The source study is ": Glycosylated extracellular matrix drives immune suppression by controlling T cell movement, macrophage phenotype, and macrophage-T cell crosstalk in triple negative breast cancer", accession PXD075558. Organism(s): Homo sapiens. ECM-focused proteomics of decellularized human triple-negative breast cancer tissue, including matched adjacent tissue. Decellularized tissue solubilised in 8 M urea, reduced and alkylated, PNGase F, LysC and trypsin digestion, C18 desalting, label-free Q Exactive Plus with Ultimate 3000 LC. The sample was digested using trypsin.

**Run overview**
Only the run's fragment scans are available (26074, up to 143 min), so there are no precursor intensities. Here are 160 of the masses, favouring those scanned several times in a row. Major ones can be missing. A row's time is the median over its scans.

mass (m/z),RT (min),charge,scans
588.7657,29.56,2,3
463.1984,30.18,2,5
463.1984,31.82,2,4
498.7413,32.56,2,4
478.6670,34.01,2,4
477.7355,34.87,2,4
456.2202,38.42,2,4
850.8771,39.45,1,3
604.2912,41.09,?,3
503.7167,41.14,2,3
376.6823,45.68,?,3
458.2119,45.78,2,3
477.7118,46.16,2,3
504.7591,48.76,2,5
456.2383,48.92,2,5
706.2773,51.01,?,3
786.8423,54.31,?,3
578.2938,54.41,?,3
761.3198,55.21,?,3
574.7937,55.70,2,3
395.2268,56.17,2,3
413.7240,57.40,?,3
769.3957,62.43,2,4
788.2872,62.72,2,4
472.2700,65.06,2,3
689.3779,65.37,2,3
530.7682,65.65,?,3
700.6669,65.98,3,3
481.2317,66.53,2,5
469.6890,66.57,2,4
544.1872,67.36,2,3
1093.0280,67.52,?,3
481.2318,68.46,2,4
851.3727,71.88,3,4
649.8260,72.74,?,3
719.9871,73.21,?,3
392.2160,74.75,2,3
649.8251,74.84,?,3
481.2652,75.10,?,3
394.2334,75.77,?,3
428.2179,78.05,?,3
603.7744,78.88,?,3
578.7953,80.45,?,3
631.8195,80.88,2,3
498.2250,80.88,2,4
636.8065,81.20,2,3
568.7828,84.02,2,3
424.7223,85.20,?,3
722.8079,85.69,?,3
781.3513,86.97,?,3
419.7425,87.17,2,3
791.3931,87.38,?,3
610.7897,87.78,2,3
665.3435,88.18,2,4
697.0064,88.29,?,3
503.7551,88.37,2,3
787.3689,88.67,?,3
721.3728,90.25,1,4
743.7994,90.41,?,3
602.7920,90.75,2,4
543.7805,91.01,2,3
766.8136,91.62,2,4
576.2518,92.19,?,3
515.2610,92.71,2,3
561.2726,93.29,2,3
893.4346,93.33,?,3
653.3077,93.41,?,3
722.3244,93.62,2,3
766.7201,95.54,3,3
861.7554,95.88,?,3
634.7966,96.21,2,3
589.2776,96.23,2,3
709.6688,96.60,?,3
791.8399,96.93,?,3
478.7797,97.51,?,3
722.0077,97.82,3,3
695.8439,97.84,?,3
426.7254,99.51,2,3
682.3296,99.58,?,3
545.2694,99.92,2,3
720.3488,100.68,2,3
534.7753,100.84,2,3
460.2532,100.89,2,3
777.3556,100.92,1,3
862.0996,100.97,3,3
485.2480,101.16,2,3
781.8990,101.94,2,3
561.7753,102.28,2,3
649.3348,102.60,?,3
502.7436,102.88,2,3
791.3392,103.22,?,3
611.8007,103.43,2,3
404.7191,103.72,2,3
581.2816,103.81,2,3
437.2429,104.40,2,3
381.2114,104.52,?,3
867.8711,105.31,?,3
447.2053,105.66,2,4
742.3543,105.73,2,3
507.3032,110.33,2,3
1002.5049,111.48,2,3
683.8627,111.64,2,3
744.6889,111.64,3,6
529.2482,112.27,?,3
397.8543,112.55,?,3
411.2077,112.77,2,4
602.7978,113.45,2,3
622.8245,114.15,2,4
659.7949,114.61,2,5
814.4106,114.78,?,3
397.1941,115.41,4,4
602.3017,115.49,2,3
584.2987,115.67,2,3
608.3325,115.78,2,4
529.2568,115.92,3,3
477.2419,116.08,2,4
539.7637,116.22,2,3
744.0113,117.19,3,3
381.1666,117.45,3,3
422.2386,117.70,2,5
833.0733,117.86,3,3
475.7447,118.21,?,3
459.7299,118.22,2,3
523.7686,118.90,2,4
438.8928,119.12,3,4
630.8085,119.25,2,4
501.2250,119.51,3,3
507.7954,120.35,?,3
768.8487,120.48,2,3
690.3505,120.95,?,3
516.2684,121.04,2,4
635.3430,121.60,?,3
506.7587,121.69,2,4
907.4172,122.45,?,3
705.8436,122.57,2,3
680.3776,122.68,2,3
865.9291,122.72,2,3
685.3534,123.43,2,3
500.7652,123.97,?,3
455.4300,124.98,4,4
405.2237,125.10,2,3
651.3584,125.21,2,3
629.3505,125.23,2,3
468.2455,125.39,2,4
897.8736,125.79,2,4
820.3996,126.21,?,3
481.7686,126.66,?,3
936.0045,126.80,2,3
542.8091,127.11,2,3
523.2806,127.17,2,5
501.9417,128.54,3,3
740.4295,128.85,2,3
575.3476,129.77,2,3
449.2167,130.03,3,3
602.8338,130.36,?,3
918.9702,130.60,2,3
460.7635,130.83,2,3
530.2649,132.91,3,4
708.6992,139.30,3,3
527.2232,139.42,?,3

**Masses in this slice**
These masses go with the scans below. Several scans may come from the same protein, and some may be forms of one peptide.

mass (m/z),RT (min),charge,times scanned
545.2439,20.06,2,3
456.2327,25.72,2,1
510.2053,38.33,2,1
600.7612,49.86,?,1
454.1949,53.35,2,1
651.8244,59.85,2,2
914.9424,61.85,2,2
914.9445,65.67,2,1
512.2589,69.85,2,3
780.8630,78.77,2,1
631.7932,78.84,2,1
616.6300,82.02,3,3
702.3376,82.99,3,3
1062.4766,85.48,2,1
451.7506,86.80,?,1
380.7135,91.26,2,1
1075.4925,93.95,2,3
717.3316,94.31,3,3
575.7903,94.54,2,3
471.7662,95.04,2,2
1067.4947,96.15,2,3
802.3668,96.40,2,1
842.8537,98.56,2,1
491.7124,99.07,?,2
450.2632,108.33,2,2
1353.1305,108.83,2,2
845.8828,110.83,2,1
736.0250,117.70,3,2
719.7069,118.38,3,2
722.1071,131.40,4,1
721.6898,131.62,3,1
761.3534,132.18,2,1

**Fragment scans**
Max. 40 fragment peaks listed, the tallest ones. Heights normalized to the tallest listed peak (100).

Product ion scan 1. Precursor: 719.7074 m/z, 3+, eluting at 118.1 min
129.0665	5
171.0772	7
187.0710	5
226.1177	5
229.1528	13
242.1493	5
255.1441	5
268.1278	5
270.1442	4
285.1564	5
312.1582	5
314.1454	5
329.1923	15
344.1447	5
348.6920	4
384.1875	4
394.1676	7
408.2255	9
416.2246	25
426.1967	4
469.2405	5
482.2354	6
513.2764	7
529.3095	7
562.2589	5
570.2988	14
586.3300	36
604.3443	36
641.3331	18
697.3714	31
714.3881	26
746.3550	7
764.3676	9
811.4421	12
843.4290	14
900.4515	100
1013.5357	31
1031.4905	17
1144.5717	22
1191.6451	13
Ion assignments:
129.0665: b2+
171.0772: P(+15.99)G internal
187.0710: GE internal
226.1177: GPA internal
255.1441: y2-NH3+
268.1278: GPP(+15.99) internal
285.1564: y6-NH3++
314.1454: b4+
329.1923: y3+
348.6920: y7-H2O++
394.1676: b5-NH3+
416.2246: y4+
482.2354: b6+
529.3095: y5+
586.3300: y6+
697.3714: y14++
714.3881: y7+
746.3550: b10-H2O+
764.3676: b10+
843.4290: y8+
900.4515: y9+
1013.5357: y10+
1031.4905: b13+
1144.5717: b14+
Proposed peptides: {"GAQGPAGPAGPP(+15.99)GLIGEQGISGPR": "70%"}
Protein: Collagen alpha-3(VI) chain (COL6A3, P12111), if the peptide is right

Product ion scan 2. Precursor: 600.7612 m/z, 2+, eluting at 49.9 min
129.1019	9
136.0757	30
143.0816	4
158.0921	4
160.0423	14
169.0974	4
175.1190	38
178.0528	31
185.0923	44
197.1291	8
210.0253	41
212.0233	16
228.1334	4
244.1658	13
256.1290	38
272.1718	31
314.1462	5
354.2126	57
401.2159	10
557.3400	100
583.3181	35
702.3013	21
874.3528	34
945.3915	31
Ion assignments:
143.0816: AA internal
158.0921: y1-NH3+
175.1190: y1+
185.0923: b2+
228.1334: a3+
256.1290: b3+
272.1718: y2+
401.2159: y3+
702.3013: y6+
874.3528: y8+
945.3915: y9+
Proposed peptides: {"(+42.01)-AAAAGDADDEPR": "99%"}
Protein: Ankyrin repeat domain-containing protein 54 (ANKRD54, Q6NXT1)

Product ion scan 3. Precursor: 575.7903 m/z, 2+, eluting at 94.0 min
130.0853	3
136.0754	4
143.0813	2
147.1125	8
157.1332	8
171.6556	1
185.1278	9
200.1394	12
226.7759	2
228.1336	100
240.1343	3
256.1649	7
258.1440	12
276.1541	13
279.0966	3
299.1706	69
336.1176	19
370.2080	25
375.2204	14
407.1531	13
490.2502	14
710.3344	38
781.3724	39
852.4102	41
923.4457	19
Ion assignments:
130.0853: y1-NH3+
136.0754: immonium Y
143.0813: AA internal
147.1125: y1+
157.1332: LA-CO internal
185.1278: LA internal
200.1394: a2+
228.1336: b2+
256.1649: LAA internal
258.1440: y2-H2O+
276.1541: y2+
279.0966: YD internal
299.1706: b3+
336.1176: GYD internal
370.2080: b4+
375.2204: y3+
407.1531: AGYD internal
490.2502: y4+
710.3344: y6+
781.3724: y7+
852.4102: y8+
923.4457: y9+
Proposed peptides: {"(+43.01)-ALAAAGYDVEK": "90%"}
Protein: Histone H1.4 (H1-4, P10412) (or a close relative)

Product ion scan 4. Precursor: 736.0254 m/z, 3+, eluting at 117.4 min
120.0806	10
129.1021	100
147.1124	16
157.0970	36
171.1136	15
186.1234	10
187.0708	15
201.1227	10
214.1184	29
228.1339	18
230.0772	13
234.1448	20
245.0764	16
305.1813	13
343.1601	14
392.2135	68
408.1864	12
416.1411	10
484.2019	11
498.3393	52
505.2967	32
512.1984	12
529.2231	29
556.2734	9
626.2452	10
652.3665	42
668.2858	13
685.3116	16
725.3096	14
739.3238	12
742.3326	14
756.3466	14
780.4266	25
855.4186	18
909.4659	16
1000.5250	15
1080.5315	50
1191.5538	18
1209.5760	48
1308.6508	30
Ion assignments:
120.0806: immonium F
129.1021: a1+
147.1124: y1+
157.0970: b1+
186.1234: a2+
187.0708: GE internal
201.1227: IS internal
214.1184: b2+
228.1339: NI internal
230.0772: DN internal
234.1448: y2+
245.0764: ED internal
305.1813: y3+
343.1601: b3+
392.2135: y4+
416.1411: GEDN internal
505.2967: y5+
652.3665: y6+
668.2858: b6-NH3+
685.3116: b6+
780.4266: y7+
909.4659: y8+
1080.5315: y10+
1191.5538: y11-H2O+
1209.5760: y11+
1308.6508: y12+
Proposed peptides: {"(+43.01)-LGEDNINVVEGNEQFISASK": "35%"}
Protein: Serine protease 1 (PRSS1, P00760, Bos taurus), a common contaminant, if the peptide is right

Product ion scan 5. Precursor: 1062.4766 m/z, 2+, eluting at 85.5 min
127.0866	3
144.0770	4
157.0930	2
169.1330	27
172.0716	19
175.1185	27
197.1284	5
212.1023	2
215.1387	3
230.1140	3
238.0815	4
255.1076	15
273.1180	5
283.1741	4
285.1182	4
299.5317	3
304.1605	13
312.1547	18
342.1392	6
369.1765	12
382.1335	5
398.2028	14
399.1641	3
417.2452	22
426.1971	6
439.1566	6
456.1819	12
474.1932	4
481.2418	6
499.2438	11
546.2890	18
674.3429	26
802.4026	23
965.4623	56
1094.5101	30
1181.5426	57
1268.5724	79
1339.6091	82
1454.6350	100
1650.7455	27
Ion assignments:
144.0770: a1+
169.1330: PV-CO internal
172.0716: b1+
175.1185: y1+
197.1284: PV internal
212.1023: GGP internal
255.1076: b2-H2O+
273.1180: b2+
304.1605: y2+
312.1547: PVD internal
342.1392: b3-H2O+
369.1765: GPVD internal
399.1641: b4-H2O+
417.2452: y3+
456.1819: b5-H2O+
474.1932: b5+
546.2890: y4+
674.3429: y5+
802.4026: y6+
965.4623: y7+
1094.5101: y8+
1181.5426: y9+
1268.5724: y10+
1339.6091: y11+
1454.6350: y12+
1650.7455: y14+
Proposed peptides: {"(+43.01)-QTSGGPVDASSEYQQELER": "85%"}
Protein: ATP synthase peripheral stalk subunit F6, mitochondrial (ATP5PF, P18859)

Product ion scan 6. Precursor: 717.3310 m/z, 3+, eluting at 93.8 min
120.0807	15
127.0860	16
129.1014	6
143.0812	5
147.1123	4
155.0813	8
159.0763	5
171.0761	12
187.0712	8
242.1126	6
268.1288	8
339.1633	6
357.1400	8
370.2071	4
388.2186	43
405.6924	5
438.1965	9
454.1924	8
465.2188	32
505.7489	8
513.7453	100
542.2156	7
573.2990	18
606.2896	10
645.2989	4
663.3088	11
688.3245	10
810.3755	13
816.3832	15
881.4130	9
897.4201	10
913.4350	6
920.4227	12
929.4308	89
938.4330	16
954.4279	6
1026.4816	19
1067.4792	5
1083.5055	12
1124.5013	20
Ion assignments:
120.0807: immonium F
127.0860: GP-CO internal
129.1014: y1-H2O+
143.0812: P(+15.99)G-CO internal
147.1123: y1+
155.0813: GP internal
159.0763: a2+
171.0761: P(+15.99)G internal
187.0712: b2+
242.1126: QP(+15.99) internal
268.1288: P(+15.99)GP internal
339.1633: P(+15.99)GPA internal
357.1400: b4+
370.2071: y4-H2O+
388.2186: y4+
438.1965: P(+15.99)GPP(+15.99)G internal
454.1924: b5+
465.2188: y10++
513.7453: y11++
542.2156: P(+15.99)GADGQ internal
573.2990: y6+
688.3245: y7+
816.3832: y9+
897.4201: y20++
929.4308: y10+
1026.4816: y11+
1067.4792: b12+
1083.5055: y12+
1124.5013: b13+
Proposed peptides: {"GEP(+15.99)GPP(+15.99)GPAGFAGPP(+15.99)GADGQP(+15.99)GAK": "35%"}
Protein: Collagen alpha-1(I) chain (COL1A1, P02452), if the peptide is right

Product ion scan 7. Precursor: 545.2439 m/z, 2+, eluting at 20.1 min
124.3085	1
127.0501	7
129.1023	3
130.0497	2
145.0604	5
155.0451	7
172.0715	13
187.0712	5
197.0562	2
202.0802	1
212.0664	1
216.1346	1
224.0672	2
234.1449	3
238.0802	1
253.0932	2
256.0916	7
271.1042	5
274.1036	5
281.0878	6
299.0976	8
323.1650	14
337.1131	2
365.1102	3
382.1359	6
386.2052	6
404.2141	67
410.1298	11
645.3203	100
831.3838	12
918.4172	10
Ion assignments:
127.0501: SG-H2O internal
129.1023: y1-H2O+
145.0604: SG internal
155.0451: b2-NH3+
172.0715: b2+
187.0712: GE internal
202.0802: NS internal
216.1346: y2-H2O+
234.1449: y2+
256.0916: SGE-H2O internal
274.1036: SGE internal
299.0976: b4-NH3+
323.1650: y7++
386.2052: y4-H2O+
404.2141: y4+
645.3203: y7+
831.3838: y9+
918.4172: y10+
Proposed peptides: {"GNSGEP(+15.99)GAP(+15.99)GSK": "40%"}
Protein: Collagen alpha-1(I) chain (COL1A1, P02452), if the peptide is right

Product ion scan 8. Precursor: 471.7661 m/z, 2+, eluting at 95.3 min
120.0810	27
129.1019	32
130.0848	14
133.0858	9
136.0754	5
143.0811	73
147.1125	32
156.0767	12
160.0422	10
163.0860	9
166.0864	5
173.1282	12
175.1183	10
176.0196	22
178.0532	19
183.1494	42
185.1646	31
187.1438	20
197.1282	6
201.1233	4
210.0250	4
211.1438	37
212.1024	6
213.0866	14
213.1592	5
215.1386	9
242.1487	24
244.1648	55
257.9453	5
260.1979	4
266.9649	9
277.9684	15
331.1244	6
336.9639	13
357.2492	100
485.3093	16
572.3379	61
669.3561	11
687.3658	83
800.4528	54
Ion assignments:
129.1019: y1-H2O+
130.0848: y1-NH3+
143.0811: b1+
147.1125: y1+
183.1494: PI-CO internal
211.1438: PI internal
260.1979: y2+
331.1244: DSGA internal
357.2492: y3+
485.3093: y5+
572.3379: y6+
669.3561: y7-H2O+
687.3658: y7+
800.4528: y8+
Proposed peptides: {"(+43.01)-VLDSGAPIK": "90%"}
Protein: ATP synthase F(1) complex subunit beta, mitochondrial (ATP5F1B, P06576)

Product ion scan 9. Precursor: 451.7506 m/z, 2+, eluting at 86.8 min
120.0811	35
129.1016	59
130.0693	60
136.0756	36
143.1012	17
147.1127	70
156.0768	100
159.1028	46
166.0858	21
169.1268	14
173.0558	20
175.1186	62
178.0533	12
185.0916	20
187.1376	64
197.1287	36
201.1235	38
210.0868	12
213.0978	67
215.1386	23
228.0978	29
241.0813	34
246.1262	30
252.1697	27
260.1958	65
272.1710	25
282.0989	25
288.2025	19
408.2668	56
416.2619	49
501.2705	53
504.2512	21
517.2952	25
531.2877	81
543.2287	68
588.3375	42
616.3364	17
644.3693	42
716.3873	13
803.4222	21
Ion assignments:
129.1016: y1-H2O+
147.1127: y1+
260.1958: y2+
517.2952: y5+
588.3375: y6+
716.3873: y7+
803.4222: y8+
Proposed peptides: {"VSQAAADLK": "99%"}
Protein: Guanine nucleotide-binding protein G(I)/G(S)/G(O) subunit gamma-5 (GNG5, P63218) (or a close relative)

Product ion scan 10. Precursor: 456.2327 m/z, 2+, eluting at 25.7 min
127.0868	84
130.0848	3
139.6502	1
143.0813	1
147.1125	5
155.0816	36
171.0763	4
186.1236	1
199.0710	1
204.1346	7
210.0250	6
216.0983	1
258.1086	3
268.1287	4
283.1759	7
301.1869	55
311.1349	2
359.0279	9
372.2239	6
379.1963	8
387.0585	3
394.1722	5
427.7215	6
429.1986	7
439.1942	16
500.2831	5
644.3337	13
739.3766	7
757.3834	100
Ion assignments:
127.0868: a2+
130.0848: y1-NH3+
143.0813: P(+15.99)G-CO internal
147.1125: y1+
155.0816: b2+
171.0763: P(+15.99)G internal
186.1236: y2-H2O+
204.1346: y2+
216.0983: GSA internal
258.1086: P(+15.99)GS internal
268.1287: b3+
283.1759: y3-H2O+
301.1869: y3+
372.2239: y4+
379.1963: y9++
394.1722: b5-H2O+
427.7215: y10++
500.2831: y6+
644.3337: y8+
739.3766: y9-H2O+
757.3834: y9+
Proposed peptides: {"GPP(+15.99)GSAGAPGK": "90%"}
Protein: Collagen alpha-1(I) chain (COL1A1, P02452)

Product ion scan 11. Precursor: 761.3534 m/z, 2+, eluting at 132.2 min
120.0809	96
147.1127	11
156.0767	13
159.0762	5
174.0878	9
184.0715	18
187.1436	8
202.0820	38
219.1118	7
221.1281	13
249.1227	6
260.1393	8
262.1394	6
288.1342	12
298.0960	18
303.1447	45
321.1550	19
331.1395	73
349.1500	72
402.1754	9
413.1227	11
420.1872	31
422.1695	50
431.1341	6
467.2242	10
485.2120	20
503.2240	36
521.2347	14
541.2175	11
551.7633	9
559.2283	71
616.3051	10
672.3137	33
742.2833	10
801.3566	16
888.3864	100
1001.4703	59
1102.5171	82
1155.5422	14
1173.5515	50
Ion assignments:
120.0809: immonium F
147.1127: y1+
159.0762: b2+
221.1281: TF-CO internal
249.1227: TF internal
262.1394: y2+
288.1342: b3-H2O+
298.0960: HC(+57.02) internal
413.1227: HC(+57.02)D internal
422.1695: y3+
467.2242: SELH internal
503.2240: b5-H2O+
521.2347: b5+
541.2175: y4-H2O+
559.2283: y4+
616.3051: b6-H2O+
672.3137: y5+
801.3566: y6+
888.3864: y7+
1001.4703: y8+
Proposed peptides: {"GTFSQLSELHC(+57.02)DK": "99%"}
Protein: Hemoglobin subunit delta (HBD, P02042) (or a close relative)

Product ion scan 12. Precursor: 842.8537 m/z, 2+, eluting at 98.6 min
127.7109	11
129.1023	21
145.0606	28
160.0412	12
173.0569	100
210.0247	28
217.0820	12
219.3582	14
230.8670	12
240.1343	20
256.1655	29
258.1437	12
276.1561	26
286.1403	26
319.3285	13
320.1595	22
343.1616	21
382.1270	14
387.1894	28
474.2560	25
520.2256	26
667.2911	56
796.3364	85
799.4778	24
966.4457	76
Ion assignments:
129.1023: y1-H2O+
145.0606: a1+
173.0569: b1+
217.0820: SE internal
258.1437: a2+
276.1561: y2+
286.1403: b2+
343.1616: b3+
387.1894: y3-H2O+
520.2256: y4+
667.2911: y5+
796.3364: y6+
966.4457: y8+
Proposed peptides: {"(+43.01)-ELGSEC(+57.02)GIEFDEEK": "90%"}
Protein: Dolichyl-diphosphooligosaccharide--protein glycosyltransferase 48 kDa subunit (DDOST, P39656)

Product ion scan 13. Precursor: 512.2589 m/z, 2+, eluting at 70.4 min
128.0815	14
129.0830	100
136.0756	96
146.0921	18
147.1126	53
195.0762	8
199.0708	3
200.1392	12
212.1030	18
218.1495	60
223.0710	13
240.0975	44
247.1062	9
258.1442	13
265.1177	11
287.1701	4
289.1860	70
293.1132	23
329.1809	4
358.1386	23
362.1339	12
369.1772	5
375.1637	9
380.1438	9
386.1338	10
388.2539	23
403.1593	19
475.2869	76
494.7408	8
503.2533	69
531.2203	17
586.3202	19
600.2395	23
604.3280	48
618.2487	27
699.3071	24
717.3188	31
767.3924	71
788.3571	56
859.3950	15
Ion assignments:
136.0756: immonium Y
147.1126: y1+
200.1392: y2-H2O+
218.1495: y2+
240.0975: b2-NH3+
258.1442: SVA internal
265.1177: YE-CO internal
289.1860: y3+
293.1132: YE internal
329.1809: SVAA internal
362.1339: YES-H2O internal
380.1438: YES internal
388.2539: y4+
403.1593: b3-NH3+
475.2869: y5+
503.2533: prec-H2O++
531.2203: b4-H2O+
586.3202: y6-H2O+
604.3280: y6+
618.2487: b5-H2O+
717.3188: b6-H2O+
767.3924: y7+
788.3571: b7-H2O+
859.3950: b8-H2O+
Proposed peptides: {"QQYESVAAK": "99%"}
Protein: Vimentin (VIM, P08670)

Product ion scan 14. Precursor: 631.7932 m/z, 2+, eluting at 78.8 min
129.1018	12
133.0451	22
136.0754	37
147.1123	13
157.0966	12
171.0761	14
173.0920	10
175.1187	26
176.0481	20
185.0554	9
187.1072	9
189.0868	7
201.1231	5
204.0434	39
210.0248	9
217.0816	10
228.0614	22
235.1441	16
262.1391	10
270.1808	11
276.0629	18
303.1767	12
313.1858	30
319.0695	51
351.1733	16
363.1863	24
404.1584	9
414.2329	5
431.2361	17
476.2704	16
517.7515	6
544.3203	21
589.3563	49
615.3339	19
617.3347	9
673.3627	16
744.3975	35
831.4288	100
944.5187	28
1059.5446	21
Ion assignments:
175.1187: y1+
176.0481: a1+
201.1231: IS internal
204.0434: b1+
303.1767: y2+
319.0695: b2+
404.1584: a3+
431.2361: y3+
544.3203: y4+
673.3627: y5+
744.3975: y6+
831.4288: y7+
944.5187: y8+
1059.5446: y9+
Proposed peptides: {"(+43.01)-C(+57.02)DISAEIQQR": "90%"}
Protein: Protein PML (PML, P29590)

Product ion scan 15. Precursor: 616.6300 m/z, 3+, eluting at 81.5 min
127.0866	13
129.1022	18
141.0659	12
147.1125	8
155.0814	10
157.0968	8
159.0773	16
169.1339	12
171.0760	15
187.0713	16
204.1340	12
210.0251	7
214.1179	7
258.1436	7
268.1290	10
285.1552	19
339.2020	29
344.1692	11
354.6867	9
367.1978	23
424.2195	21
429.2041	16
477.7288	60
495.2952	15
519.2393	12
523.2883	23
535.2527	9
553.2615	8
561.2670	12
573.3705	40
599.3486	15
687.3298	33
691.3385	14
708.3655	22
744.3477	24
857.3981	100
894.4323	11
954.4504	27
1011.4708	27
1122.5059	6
Ion assignments:
127.0866: GP-CO internal
129.1022: y1-H2O+
147.1125: y1+
155.0814: GP internal
157.0968: VG internal
159.0773: a2+
171.0760: P(+15.99)G internal
187.0713: b2+
204.1340: y2+
268.1290: P(+15.99)GP internal
285.1552: GVQ internal
344.1692: y7++
367.1978: P(+15.99)GPV internal
424.2195: P(+15.99)GPVG internal
429.2041: y9++
477.7288: y10++
519.2393: y5+
523.2883: P(+15.99)GPVGV internal
535.2527: b6-H2O+
553.2615: b6+
561.2670: y12-H2O++
687.3298: y7+
691.3385: b8-H2O+
744.3477: y8+
857.3981: y9+
894.4323: b10+
954.4504: y10+
1011.4708: y11+
1122.5059: y12-NH3+
Proposed peptides: {"GEP(+15.99)GPVGVQGPP(+15.99)GPAGEEGK": "70%", "GEPGP(+15.99)VGVQGPP(+15.99)GPAGEEGK": "5%"}
Positional isomers that this scan does not fully resolve.
Protein: Collagen alpha-1(I) chain (COL1A1, P02452), if the peptide is right

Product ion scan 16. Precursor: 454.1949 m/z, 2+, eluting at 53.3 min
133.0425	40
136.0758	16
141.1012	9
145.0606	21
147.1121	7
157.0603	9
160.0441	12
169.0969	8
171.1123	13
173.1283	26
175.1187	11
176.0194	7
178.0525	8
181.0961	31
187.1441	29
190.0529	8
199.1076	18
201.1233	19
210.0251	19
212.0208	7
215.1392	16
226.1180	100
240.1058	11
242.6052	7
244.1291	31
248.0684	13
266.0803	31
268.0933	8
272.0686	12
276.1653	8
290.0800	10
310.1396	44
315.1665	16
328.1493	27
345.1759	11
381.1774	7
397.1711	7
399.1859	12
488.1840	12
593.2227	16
Ion assignments:
133.0425: immonium C(cam)
145.0606: b1+
226.1180: b2-H2O+
244.1291: b2+
248.0684: y2-H2O+
266.0803: y2+
310.1396: PTE-H2O internal
315.1665: b3+
328.1493: PTE internal
399.1859: APTE internal
488.1840: PTEC(+57.02) internal
593.2227: y5+
Proposed peptides: {"(+43.01)-TVAPTEC(+57.02)S": "90%"}
Protein: Immunoglobulin lambda constant 2 (IGLC2, P0DOY2) (or a close relative)

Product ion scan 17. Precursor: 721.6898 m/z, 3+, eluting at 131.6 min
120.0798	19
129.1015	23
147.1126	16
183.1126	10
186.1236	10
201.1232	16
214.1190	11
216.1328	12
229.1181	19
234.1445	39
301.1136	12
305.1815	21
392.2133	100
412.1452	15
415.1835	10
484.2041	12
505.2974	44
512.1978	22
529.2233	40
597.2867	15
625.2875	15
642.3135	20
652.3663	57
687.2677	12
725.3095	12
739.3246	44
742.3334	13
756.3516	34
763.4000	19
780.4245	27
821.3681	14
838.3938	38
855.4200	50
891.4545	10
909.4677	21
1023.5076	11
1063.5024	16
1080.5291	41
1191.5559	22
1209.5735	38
Ion assignments:
120.0798: immonium F
129.1015: y1-H2O+
147.1126: y1+
183.1126: IS-H2O internal
186.1236: NV-CO internal
201.1232: IS internal
214.1190: NV internal
216.1328: y2-H2O+
229.1181: VE internal
234.1445: y2+
301.1136: EGN internal
305.1815: y3+
392.2133: y4+
415.1835: b4+
505.2974: y5+
512.1978: b5-NH3+
529.2233: b5+
625.2875: b6-NH3+
642.3135: b6+
652.3663: y6+
739.3246: b7-NH3+
756.3516: b7+
763.4000: y7-NH3+
780.4245: y7+
838.3938: b8-NH3+
855.4200: b8+
891.4545: y8-H2O+
909.4677: y8+
1023.5076: y9+
1063.5024: y10-NH3+
1080.5291: y10+
1191.5559: y11-H2O+
1209.5735: y11+
Proposed peptides: {"LGEDNINVVEGNEQFISASK": "99%"}
Protein: Serine protease 1 (PRSS1, P00760, Bos taurus), a common contaminant

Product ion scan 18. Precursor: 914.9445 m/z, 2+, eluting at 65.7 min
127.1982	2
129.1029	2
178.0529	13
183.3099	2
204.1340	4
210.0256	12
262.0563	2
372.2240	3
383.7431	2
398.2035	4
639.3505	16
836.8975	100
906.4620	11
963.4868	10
Ion assignments:
129.1029: a2+
204.1340: y2+
372.2240: y4+
639.3505: y7+
836.8975: y19++
906.4620: y10+
963.4868: y11+
Proposed peptides: {"VGP(+15.99)P(+15.99)GPSGNAGPP(+15.99)GPP(+15.99)GPAGK": "15%", "VGPP(+15.99)GP(+15.99)SGNAGPP(+15.99)GPP(+15.99)GPAGK": "15%"}
Positional isomers that this scan does not fully resolve.
Protein: Collagen alpha-1(I) chain (COL1A1, P02452), if the peptide is right

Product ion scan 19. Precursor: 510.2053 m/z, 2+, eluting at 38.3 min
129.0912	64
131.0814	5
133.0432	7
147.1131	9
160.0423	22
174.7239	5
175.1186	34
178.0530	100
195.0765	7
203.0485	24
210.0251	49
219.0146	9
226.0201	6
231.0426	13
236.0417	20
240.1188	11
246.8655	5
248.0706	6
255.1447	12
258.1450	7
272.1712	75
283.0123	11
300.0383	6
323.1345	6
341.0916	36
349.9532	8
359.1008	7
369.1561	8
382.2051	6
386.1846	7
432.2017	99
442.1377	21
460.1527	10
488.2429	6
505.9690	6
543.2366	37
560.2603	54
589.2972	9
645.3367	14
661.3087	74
Ion assignments:
133.0432: immonium C(cam)
175.1186: y1+
203.0485: a2+
231.0426: b2+
255.1447: y2-NH3+
272.1712: y2+
341.0916: b3-H2O+
359.1008: b3+
386.1846: y6-H2O++
432.2017: y3+
442.1377: b4-H2O+
460.1527: b4+
543.2366: y4-NH3+
560.2603: y4+
661.3087: y5+
Proposed peptides: {"C(+39.99)SQTQC(+57.02)PR": "75%"}
Protein: Protein PML (PML, P29590), if the peptide is right

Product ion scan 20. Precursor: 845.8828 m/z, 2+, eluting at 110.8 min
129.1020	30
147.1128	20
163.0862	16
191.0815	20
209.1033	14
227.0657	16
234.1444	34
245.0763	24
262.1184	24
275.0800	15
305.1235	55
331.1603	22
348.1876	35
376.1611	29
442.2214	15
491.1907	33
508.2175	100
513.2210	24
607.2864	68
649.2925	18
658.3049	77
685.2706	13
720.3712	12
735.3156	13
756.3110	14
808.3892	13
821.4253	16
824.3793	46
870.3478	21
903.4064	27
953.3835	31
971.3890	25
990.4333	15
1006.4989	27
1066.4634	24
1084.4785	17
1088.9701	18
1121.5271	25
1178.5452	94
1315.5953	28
Ion assignments:
129.1020: y1-H2O+
147.1128: y1+
163.0862: a1+
191.0815: b1+
209.1033: AH internal
234.1444: y2+
275.0800: C(+57.02)N internal
305.1235: b2+
331.1603: y3-NH3+
348.1876: y3+
376.1611: b3+
491.1907: y4-NH3+
508.2175: y4+
513.2210: b4+
607.2864: y5+
658.3049: y12++
685.2706: b6+
720.3712: y6+
756.3110: b7+
821.4253: y7+
870.3478: b8+
953.3835: b9-H2O+
971.3890: b9+
1006.4989: y9+
1066.4634: b10-H2O+
1084.4785: b10+
1121.5271: y10+
1178.5452: y11+
1315.5953: y12+
Proposed peptides: {"(+43.01)-FNAHGDANTIVC(+57.02)NSK": "85%"}
Protein: Galectin-1 (LGALS1, P09382)

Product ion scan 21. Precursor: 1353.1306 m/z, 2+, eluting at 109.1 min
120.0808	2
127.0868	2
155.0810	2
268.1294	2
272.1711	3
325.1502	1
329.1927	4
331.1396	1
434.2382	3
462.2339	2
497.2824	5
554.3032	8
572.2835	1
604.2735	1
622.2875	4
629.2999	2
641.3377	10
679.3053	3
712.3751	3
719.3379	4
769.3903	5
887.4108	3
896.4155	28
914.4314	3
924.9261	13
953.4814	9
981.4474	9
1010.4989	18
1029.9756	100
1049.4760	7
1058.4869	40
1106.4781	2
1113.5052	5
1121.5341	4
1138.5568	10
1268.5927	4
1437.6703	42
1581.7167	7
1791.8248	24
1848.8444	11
Ion assignments:
120.0808: immonium F
127.0868: GP-CO internal
155.0810: GP internal
268.1294: GPP(+15.99) internal
272.1711: y2+
325.1502: GPP(+15.99)G internal
329.1927: y3+
331.1396: b4-H2O+
434.2382: a5+
462.2339: b5+
497.2824: y5+
554.3032: y6+
572.2835: b6-H2O+
629.2999: b7-H2O+
641.3377: y7+
712.3751: y8+
719.3379: y16++
769.3903: y9+
887.4108: y20-H2O++
896.4155: y20++
914.4314: b10+
924.9261: y21++
953.4814: y11+
981.4474: y22++
1010.4989: y12+
1029.9756: y23++
1049.4760: y24-H2O++
1058.4869: y24++
1113.5052: y25-H2O++
1121.5341: y13-NH3+
1138.5568: y13+
1268.5927: b14+
1437.6703: y16+
1581.7167: y18+
1791.8248: y20+
1848.8444: y21+
Proposed peptides: {"GFSGLQGPP(+15.99)GPP(+15.99)GSP(+15.99)GEQGPSGASGPAGPR": "70%"}
Protein: Collagen alpha-1(I) chain (COL1A1, P02452), if the peptide is right

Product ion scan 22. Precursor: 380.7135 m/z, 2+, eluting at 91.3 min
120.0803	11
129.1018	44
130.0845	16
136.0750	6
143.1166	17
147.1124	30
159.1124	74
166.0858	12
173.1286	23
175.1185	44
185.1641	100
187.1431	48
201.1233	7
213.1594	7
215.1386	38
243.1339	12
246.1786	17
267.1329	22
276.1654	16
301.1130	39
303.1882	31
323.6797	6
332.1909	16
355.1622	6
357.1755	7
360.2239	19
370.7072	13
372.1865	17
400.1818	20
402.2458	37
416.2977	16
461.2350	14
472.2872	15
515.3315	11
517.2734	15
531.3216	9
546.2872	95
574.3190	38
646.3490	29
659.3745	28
Ion assignments:
129.1018: y1-H2O+
130.0845: y1-NH3+
147.1124: y1+
159.1124: a2+
201.1233: y2-NH3+
332.1909: y3+
461.2350: y4+
574.3190: y5+
Proposed peptides: {"SVIENAK": "75%"}
Protein: MICOS complex subunit MIC60 (IMMT, Q16891) (or a close relative), if the peptide is right

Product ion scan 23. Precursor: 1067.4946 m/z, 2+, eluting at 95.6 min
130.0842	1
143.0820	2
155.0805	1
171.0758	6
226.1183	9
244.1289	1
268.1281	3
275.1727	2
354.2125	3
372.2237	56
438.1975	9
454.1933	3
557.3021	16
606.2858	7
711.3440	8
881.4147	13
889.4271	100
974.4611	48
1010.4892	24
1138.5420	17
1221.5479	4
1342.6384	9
Ion assignments:
130.0842: y1-NH3+
143.0820: P(+15.99)G-CO internal
155.0805: GP internal
171.0758: P(+15.99)G internal
226.1183: QP internal
268.1281: P(+15.99)GP internal
275.1727: y3+
354.2125: y4-H2O+
372.2237: y4+
438.1975: P(+15.99)GPP(+15.99)G internal
454.1933: b5+
557.3021: y6+
889.4271: y20++
974.4611: y22++
1010.4892: y11+
1138.5420: y13+
1221.5479: b14+
1342.6384: y15+
Proposed peptides: {"GEP(+15.99)GPP(+15.99)GPAGFAGPP(+15.99)GADGQPGAK": "35%"}
Protein: Collagen alpha-1(I) chain (COL1A1, P02452), if the peptide is right

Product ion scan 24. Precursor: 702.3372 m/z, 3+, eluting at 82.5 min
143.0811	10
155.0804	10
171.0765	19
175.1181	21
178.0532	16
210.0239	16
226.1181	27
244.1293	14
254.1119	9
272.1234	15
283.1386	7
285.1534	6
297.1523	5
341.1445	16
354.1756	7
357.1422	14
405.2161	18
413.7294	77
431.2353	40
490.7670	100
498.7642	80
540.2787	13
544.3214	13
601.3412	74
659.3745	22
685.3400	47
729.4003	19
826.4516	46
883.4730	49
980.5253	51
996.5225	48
Ion assignments:
143.0811: P(+15.99)G-CO internal
155.0804: GP internal
171.0765: P(+15.99)G internal
175.1181: y1+
226.1181: PQ internal
254.1119: P(+15.99)GT-H2O internal
272.1234: P(+15.99)GT internal
283.1386: GPQ internal
341.1445: ADGP internal
357.1422: P(+15.99)GAD internal
405.2161: y8-NH3++
413.7294: y8++
431.2353: y4+
490.7670: y10++
544.3214: y5+
601.3412: y6+
729.4003: y7+
826.4516: y8+
883.4730: y9+
980.5253: y10+
Proposed peptides: {"GSP(+15.99)GADGPAGAP(+15.99)GTPGPQGIAGQR": "15%", "GSP(+15.99)GADGPAGAPGTP(+15.99)GPQGIAGQR": "10%", "GSPGADGPAGAP(+15.99)GTP(+15.99)GPQGIAGQR": "10%"}
Positional isomers that this scan does not fully resolve.
Protein: Collagen alpha-1(I) chain (COL1A1, P02452), if the peptide is right

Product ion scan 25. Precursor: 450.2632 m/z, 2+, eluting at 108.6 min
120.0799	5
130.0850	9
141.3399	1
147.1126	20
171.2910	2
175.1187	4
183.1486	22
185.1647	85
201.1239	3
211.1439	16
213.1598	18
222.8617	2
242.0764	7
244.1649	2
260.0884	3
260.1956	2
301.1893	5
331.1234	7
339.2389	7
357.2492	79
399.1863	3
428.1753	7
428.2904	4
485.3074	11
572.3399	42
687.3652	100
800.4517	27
Relative to scan 8, the neutral mass is about 43.01 Da lighter. The peaks in common include that scan's y1+, y2+, y3+, y5+, y6+, y7+ and y8+.
Ion assignments:
130.0850: y1-NH3+
147.1126: y1+
183.1486: PI-CO internal
185.1647: a2+
211.1439: PI internal
213.1598: b2+
242.0764: DSG-H2O internal
260.0884: DSG internal
260.1956: y2+
331.1234: DSGA internal
339.2389: y3-H2O+
357.2492: y3+
428.2904: y4+
485.3074: y5+
572.3399: y6+
687.3652: y7+
800.4517: y8+
Proposed peptides: {"VLDSGAPIK": "99%"}
Protein: ATP synthase F(1) complex subunit beta, mitochondrial (ATP5F1B, P06576)

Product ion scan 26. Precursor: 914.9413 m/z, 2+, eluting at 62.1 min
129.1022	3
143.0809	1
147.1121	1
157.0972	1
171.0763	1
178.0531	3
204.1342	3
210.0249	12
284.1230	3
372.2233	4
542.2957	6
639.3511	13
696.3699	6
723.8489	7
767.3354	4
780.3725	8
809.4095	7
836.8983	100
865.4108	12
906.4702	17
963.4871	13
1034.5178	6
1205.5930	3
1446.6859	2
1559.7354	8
Ion assignments:
129.1022: a2+
143.0809: GP(+15.99)-CO internal
147.1121: y1+
157.0972: b2+
171.0763: GP(+15.99) internal
204.1342: y2+
284.1230: GP(+15.99)P(+15.99) internal
372.2233: y4+
542.2957: y6+
639.3511: y7+
696.3699: y8+
723.8489: y17++
780.3725: y18++
809.4095: y9+
836.8983: y19++
865.4108: y20++
906.4702: y10+
963.4871: y11+
1034.5178: y12+
1205.5930: y14+
1446.6859: y17+
1559.7354: y18+
Proposed peptides: {"VGP(+15.99)P(+15.99)GPSGNAGPP(+15.99)GPP(+15.99)GPAGK": "75%"}
Protein: Collagen alpha-1(I) chain (COL1A1, P02452), if the peptide is right

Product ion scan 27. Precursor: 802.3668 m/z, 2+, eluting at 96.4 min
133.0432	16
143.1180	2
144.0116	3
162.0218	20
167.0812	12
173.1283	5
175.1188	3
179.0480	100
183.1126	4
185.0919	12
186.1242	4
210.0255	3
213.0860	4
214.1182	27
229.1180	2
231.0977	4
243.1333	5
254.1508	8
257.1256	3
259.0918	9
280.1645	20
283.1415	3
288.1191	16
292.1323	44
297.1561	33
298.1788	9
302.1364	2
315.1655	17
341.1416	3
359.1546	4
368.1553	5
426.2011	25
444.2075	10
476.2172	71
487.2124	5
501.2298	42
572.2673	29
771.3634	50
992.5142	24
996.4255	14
Ion assignments:
133.0432: immonium C(cam)
167.0812: PS-H2O internal
179.0480: y1+
185.0919: PS internal
186.1242: a2+
213.0860: TE-H2O internal
214.1182: b2+
229.1180: VE internal
231.0977: TE internal
257.1256: GAQ internal
259.0918: EE internal
288.1191: TEG internal
292.1323: y2+
297.1561: b3-H2O+
315.1655: b3+
359.1546: TEGA internal
426.2011: b4-H2O+
444.2075: b4+
476.2172: y4+
501.2298: b5+
572.2673: b6+
771.3634: b8+
Proposed peptides: {"(+43.01)-AVTEGAQAVEEPSIC(+57.02)": "90%"}
Protein: NADH-ubiquinone oxidoreductase 75 kDa subunit, mitochondrial (NDUFS1, P28331)

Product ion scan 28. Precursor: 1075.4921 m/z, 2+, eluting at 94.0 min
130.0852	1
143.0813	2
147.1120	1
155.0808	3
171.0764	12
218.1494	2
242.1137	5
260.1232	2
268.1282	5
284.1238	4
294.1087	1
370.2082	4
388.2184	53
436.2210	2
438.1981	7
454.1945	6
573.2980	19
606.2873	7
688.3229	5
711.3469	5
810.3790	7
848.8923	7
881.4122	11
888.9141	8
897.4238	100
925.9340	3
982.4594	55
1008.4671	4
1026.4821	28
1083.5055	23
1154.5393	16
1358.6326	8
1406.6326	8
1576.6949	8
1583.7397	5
Ion assignments:
130.0852: y1-NH3+
143.0813: P(+15.99)G-CO internal
147.1120: y1+
155.0808: GP internal
171.0764: P(+15.99)G internal
218.1494: y2+
242.1137: QP(+15.99) internal
268.1282: P(+15.99)GP internal
370.2082: y4-H2O+
388.2184: y4+
436.2210: PP(+15.99)GPA internal
438.1981: P(+15.99)GPP(+15.99)G internal
454.1945: b5+
573.2980: y6+
688.3229: y7+
848.8923: y19++
888.9141: y20-NH3++
897.4238: y20++
925.9340: y21++
982.4594: y22++
1008.4671: y11-H2O+
1026.4821: y11+
1083.5055: y12+
1154.5393: y13+
1358.6326: y15+
1583.7397: y18+
Proposed peptides: {"GEP(+15.99)GPP(+15.99)GPAGFAGPP(+15.99)GADGQP(+15.99)GAK": "70%"}
Protein: Collagen alpha-1(I) chain (COL1A1, P02452), if the peptide is right

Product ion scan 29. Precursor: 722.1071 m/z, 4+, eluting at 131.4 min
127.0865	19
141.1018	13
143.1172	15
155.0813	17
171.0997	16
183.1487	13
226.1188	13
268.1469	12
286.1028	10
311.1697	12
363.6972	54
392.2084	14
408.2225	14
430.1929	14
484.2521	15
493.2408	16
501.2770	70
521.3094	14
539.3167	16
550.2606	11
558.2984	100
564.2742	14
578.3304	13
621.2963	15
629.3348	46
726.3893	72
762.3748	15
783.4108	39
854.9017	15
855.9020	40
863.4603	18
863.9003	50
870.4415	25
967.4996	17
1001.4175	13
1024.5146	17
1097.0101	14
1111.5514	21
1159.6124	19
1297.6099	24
Ion assignments:
127.0865: GP-CO internal
143.1172: a2+
155.0813: GP internal
226.1188: GPA internal
286.1028: P(+15.99)GD internal
311.1697: b4-H2O+
363.6972: y8++
392.2084: y9++
408.2225: b5-H2O+
430.1929: DKGE internal
484.2521: y11++
501.2770: y5+
521.3094: b6-H2O+
539.3167: b6+
558.2984: y6+
578.3304: b7-H2O+
629.3348: y7+
726.3893: y8+
783.4108: y9+
855.9020: y19++
863.4603: b10+
870.4415: y10+
967.4996: y11+
1024.5146: y12+
1097.0101: y25++
1111.5514: y13+
1297.6099: y15+
Proposed peptides: {"GLTGPIGPP(+15.99)GP(+15.99)AGAP(+15.99)GDKGESGPSGPAGPTGAR": "30%"}
Protein: Collagen alpha-1(I) chain (COL1A1, P02452), if the peptide is right

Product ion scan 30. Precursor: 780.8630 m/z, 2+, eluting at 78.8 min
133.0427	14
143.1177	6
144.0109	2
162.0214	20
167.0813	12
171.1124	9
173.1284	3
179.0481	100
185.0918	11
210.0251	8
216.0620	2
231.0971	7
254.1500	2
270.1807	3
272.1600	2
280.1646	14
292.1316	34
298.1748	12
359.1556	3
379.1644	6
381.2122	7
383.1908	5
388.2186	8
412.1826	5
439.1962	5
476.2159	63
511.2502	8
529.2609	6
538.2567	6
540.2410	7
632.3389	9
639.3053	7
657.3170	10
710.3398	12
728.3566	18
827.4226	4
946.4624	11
Compared with scan 27, this peptide measures about 43.01 Da lighter. The peaks in common include scan 27's y1+, y2+ and y4+. Moved by the same mass: scan 27's b2+ to 171.1124, b3+ to 272.1600, b6+ to 529.2609, b8+ to 728.3566.
Ion assignments:
133.0427: immonium C(cam)
143.1177: a2+
167.0813: PS-H2O internal
171.1124: b2+
179.0481: y1+
185.0918: PS internal
231.0971: TE internal
254.1500: b3-H2O+
272.1600: b3+
280.1646: PSI-H2O internal
292.1316: y2+
298.1748: PSI internal
359.1556: TEGA internal
379.1644: y3+
383.1908: b4-H2O+
476.2159: y4+
511.2502: b6-H2O+
529.2609: b6+
639.3053: b7-H2O+
657.3170: b7+
710.3398: b8-H2O+
728.3566: b8+
827.4226: b9+
Proposed peptides: {"AVTEGAQAVEEPSIC(+57.02)": "99%"}
Protein: NADH-ubiquinone oxidoreductase 75 kDa subunit, mitochondrial (NDUFS1, P28331)

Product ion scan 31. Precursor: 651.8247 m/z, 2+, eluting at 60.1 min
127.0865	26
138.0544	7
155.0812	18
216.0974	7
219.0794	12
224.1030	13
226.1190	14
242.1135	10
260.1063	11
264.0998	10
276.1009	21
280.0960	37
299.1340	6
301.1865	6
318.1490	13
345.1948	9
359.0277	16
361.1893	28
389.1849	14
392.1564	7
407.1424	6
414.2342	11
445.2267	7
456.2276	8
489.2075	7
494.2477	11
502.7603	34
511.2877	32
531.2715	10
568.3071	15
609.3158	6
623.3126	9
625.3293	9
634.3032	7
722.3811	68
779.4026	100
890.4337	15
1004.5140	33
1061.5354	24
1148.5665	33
Ion assignments:
127.0865: a2+
155.0812: b2+
224.1030: b3-H2O+
226.1190: PQ internal
242.1135: b3+
299.1340: b4+
301.1865: y3+
414.2342: y4+
494.2477: y11-NH3++
502.7603: y11++
511.2877: y5+
531.2715: y12++
568.3071: y6+
623.3126: y14++
625.3293: y7+
722.3811: y8+
779.4026: y9+
890.4337: y10-NH3+
1004.5140: y11+
1061.5354: y12+
1148.5665: y13+
Proposed peptides: {"GPSGPQGPGGPP(+15.99)GPK": "75%"}
Protein: Collagen alpha-1(I) chain (COL1A1, P02452), if the peptide is right

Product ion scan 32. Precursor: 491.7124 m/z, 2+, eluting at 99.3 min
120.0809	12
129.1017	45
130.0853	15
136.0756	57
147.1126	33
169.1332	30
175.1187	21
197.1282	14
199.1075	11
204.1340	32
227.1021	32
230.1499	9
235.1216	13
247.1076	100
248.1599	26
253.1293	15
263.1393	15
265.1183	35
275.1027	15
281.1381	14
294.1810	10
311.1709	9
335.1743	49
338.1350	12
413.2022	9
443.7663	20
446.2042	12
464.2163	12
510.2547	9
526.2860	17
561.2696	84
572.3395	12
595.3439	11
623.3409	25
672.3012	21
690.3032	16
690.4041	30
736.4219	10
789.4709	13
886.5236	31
Ion assignments:
129.1017: y1-H2O+
130.0853: y1-NH3+
136.0756: immonium Y
147.1126: y1+
199.1075: EP-CO internal
204.1340: y2+
227.1021: EP internal
265.1183: a2+
275.1027: b2-H2O+
281.1381: y5++
335.1743: y3+
446.2042: y4-H2O+
464.2163: y4+
561.2696: y5+
672.3012: y6-H2O+
Proposed peptides: {"EYEPEMGK": "99%"}
Protein: Sarcoplasmic/endoplasmic reticulum calcium ATPase 2 (ATP2A2, P16615) (or a close relative)

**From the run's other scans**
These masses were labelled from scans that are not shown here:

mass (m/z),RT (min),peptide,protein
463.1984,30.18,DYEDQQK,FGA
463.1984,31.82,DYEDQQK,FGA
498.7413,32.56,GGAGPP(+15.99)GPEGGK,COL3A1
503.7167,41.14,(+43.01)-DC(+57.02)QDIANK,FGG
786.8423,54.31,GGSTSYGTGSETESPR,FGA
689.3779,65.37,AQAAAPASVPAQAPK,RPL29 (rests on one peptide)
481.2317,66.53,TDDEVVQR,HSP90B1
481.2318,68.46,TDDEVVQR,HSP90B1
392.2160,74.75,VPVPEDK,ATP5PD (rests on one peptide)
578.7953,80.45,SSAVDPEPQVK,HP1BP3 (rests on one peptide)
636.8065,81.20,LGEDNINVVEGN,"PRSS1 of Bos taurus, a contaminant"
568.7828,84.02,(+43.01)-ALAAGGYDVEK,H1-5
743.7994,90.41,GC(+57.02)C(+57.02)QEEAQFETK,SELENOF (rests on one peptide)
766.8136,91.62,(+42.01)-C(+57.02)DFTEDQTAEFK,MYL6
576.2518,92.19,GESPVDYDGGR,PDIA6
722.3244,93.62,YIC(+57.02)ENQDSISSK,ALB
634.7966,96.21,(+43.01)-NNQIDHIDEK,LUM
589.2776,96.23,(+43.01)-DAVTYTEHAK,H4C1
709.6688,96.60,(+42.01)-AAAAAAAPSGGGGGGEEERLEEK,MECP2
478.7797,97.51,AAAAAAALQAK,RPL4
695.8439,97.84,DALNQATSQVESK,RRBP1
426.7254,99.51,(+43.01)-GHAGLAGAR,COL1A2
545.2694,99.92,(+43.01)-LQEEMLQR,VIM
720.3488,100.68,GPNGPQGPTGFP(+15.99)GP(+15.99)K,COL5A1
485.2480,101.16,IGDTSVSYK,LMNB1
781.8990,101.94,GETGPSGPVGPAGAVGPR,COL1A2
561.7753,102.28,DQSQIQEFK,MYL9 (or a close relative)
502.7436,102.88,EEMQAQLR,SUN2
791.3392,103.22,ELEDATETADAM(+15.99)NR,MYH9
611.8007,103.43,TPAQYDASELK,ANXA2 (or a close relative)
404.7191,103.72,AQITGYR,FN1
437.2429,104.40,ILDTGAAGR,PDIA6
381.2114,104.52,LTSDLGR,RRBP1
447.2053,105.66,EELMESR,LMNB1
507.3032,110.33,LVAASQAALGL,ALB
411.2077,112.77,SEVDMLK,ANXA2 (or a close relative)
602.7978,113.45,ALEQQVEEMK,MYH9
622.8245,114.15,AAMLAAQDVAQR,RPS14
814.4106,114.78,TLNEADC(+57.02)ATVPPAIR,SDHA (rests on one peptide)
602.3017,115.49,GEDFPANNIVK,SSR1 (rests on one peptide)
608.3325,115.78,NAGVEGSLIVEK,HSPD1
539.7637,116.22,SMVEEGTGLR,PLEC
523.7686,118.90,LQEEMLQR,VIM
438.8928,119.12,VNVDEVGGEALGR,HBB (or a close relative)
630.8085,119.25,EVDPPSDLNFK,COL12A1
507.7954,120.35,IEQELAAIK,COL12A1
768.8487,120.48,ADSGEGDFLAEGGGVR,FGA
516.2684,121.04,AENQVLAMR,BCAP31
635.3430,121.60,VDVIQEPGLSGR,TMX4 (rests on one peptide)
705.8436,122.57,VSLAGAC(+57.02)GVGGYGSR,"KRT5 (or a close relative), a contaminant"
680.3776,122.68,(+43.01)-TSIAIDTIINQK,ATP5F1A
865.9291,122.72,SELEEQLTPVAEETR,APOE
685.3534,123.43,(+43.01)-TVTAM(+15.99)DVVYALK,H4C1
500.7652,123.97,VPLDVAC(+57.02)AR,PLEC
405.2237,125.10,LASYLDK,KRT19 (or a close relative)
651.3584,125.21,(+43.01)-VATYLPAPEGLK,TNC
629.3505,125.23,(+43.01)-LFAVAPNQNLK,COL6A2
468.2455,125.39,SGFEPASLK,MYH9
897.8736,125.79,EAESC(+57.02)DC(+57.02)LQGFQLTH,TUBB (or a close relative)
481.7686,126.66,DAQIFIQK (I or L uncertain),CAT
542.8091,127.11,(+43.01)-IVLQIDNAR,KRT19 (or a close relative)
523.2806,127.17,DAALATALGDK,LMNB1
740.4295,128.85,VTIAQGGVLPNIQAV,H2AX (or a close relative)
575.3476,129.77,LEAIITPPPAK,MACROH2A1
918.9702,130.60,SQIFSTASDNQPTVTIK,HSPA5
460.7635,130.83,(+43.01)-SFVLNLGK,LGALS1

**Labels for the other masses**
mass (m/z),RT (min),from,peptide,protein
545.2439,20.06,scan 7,GNSGEP(+15.99)GAP(+15.99)GSK (only a guess),"COL1A1, if the peptide is right"
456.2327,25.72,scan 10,GPP(+15.99)GSAGAPGK,COL1A1
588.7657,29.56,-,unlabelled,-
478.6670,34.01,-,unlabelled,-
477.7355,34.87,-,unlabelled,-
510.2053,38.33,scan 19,C(+39.99)SQTQC(+57.02)PR (uncertain),"PML, if the peptide is right"
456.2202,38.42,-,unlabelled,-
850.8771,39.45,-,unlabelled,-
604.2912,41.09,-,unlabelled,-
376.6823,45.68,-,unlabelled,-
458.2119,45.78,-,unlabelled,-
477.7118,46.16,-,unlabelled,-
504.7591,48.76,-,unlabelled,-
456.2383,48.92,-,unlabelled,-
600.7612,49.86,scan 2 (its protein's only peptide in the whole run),(+42.01)-AAAAGDADDEPR,ANKRD54 (rests on one peptide)
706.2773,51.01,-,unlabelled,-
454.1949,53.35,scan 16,(+43.01)-TVAPTEC(+57.02)S,IGLC2 (or a close relative)
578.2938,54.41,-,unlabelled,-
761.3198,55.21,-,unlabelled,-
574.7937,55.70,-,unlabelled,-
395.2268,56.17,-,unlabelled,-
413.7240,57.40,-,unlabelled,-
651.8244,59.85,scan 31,GPSGPQGPGGPP(+15.99)GPK (uncertain),"COL1A1, if the peptide is right"
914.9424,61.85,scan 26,VGP(+15.99)P(+15.99)GPSGNAGPP(+15.99)GPP(+15.99)GPAGK (uncertain),"COL1A1, if the peptide is right"
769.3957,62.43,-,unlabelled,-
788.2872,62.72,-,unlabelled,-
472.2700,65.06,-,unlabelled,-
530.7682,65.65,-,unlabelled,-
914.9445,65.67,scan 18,VGP(+15.99)P(+15.99)GPSGNAGPP(+15.99)GPP(+15.99)GPAGK (only a guess),"COL1A1, if the peptide is right"
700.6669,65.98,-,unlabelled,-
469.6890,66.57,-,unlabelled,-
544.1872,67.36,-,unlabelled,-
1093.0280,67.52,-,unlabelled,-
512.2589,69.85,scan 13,QQYESVAAK,VIM
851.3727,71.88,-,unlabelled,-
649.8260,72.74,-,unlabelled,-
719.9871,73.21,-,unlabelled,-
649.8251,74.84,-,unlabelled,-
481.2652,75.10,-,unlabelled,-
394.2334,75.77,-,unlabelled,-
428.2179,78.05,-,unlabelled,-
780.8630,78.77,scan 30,AVTEGAQAVEEPSIC(+57.02),NDUFS1
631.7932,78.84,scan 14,(+43.01)-C(+57.02)DISAEIQQR,PML
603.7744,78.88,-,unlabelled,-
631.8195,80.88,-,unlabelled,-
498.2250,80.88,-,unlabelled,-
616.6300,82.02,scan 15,GEP(+15.99)GPVGVQGPP(+15.99)GPAGEEGK (uncertain),"COL1A1, if the peptide is right"
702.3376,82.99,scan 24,GSP(+15.99)GADGPAGAP(+15.99)GTPGPQGIAGQR (only a guess),"COL1A1, if the peptide is right"
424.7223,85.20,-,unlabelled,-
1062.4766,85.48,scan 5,(+43.01)-QTSGGPVDASSEYQQELER,ATP5PF
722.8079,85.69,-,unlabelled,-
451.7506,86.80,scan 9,VSQAAADLK,GNG5 (or a close relative)
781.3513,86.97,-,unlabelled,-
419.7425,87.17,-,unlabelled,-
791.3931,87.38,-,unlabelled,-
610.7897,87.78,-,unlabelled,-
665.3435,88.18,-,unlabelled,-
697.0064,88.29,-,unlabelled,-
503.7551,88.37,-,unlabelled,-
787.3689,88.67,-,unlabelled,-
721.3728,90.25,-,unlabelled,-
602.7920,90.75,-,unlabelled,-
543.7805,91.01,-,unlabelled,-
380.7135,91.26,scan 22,SVIENAK (uncertain),"IMMT (or a close relative), if the peptide is right"
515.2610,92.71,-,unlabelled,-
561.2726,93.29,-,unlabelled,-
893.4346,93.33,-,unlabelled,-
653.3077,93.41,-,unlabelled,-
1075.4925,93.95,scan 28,GEP(+15.99)GPP(+15.99)GPAGFAGPP(+15.99)GADGQP(+15.99)GAK (uncertain),"COL1A1, if the peptide is right"
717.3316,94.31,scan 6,GEP(+15.99)GPP(+15.99)GPAGFAGPP(+15.99)GADGQP(+15.99)GAK (only a guess),"COL1A1, if the peptide is right"
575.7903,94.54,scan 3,(+43.01)-ALAAAGYDVEK,H1-4 (or a close relative)
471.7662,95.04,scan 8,(+43.01)-VLDSGAPIK,ATP5F1B
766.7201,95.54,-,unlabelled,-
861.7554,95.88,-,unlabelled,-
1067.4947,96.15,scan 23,GEP(+15.99)GPP(+15.99)GPAGFAGPP(+15.99)GADGQPGAK (only a guess),"COL1A1, if the peptide is right"
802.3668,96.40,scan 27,(+43.01)-AVTEGAQAVEEPSIC(+57.02),NDUFS1
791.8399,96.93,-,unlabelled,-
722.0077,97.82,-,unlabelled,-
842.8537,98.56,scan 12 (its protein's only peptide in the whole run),(+43.01)-ELGSEC(+57.02)GIEFDEEK,DDOST (rests on one peptide)
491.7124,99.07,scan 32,EYEPEMGK,ATP2A2 (or a close relative)
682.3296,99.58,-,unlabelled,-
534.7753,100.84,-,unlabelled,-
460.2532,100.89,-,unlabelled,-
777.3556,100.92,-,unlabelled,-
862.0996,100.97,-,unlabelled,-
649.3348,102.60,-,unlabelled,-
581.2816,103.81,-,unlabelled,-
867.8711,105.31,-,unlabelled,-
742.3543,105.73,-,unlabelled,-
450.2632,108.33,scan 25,VLDSGAPIK,ATP5F1B
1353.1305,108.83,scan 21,GFSGLQGPP(+15.99)GPP(+15.99)GSP(+15.99)GEQGPSGASGPAGPR (uncertain),"COL1A1, if the peptide is right"
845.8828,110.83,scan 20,(+43.01)-FNAHGDANTIVC(+57.02)NSK,LGALS1
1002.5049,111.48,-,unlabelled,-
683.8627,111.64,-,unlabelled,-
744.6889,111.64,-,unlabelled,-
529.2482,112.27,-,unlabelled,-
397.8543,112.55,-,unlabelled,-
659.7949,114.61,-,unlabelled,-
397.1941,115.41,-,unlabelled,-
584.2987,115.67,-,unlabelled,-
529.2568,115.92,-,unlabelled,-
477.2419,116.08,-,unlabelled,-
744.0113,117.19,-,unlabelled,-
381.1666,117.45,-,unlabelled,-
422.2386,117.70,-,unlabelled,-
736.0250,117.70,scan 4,(+43.01)-LGEDNINVVEGNEQFISASK (only a guess),"PRSS1 of Bos taurus, a contaminant, if the peptide is right"
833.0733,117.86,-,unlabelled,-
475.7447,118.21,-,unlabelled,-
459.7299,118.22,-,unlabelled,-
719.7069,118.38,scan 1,GAQGPAGPAGPP(+15.99)GLIGEQGISGPR (uncertain),"COL6A3, if the peptide is right"
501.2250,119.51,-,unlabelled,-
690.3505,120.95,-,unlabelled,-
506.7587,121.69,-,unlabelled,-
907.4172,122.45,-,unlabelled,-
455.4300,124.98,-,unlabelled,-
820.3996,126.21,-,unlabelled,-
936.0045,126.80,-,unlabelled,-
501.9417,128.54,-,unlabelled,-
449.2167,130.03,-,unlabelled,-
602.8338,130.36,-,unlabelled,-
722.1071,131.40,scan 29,GLTGPIGPP(+15.99)GP(+15.99)AGAP(+15.99)GDKGESGPSGPAGPTGAR (only a guess),"COL1A1, if the peptide is right"
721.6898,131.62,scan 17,LGEDNINVVEGNEQFISASK,"PRSS1 of Bos taurus, a contaminant"
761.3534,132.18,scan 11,GTFSQLSELHC(+57.02)DK,HBD (or a close relative)
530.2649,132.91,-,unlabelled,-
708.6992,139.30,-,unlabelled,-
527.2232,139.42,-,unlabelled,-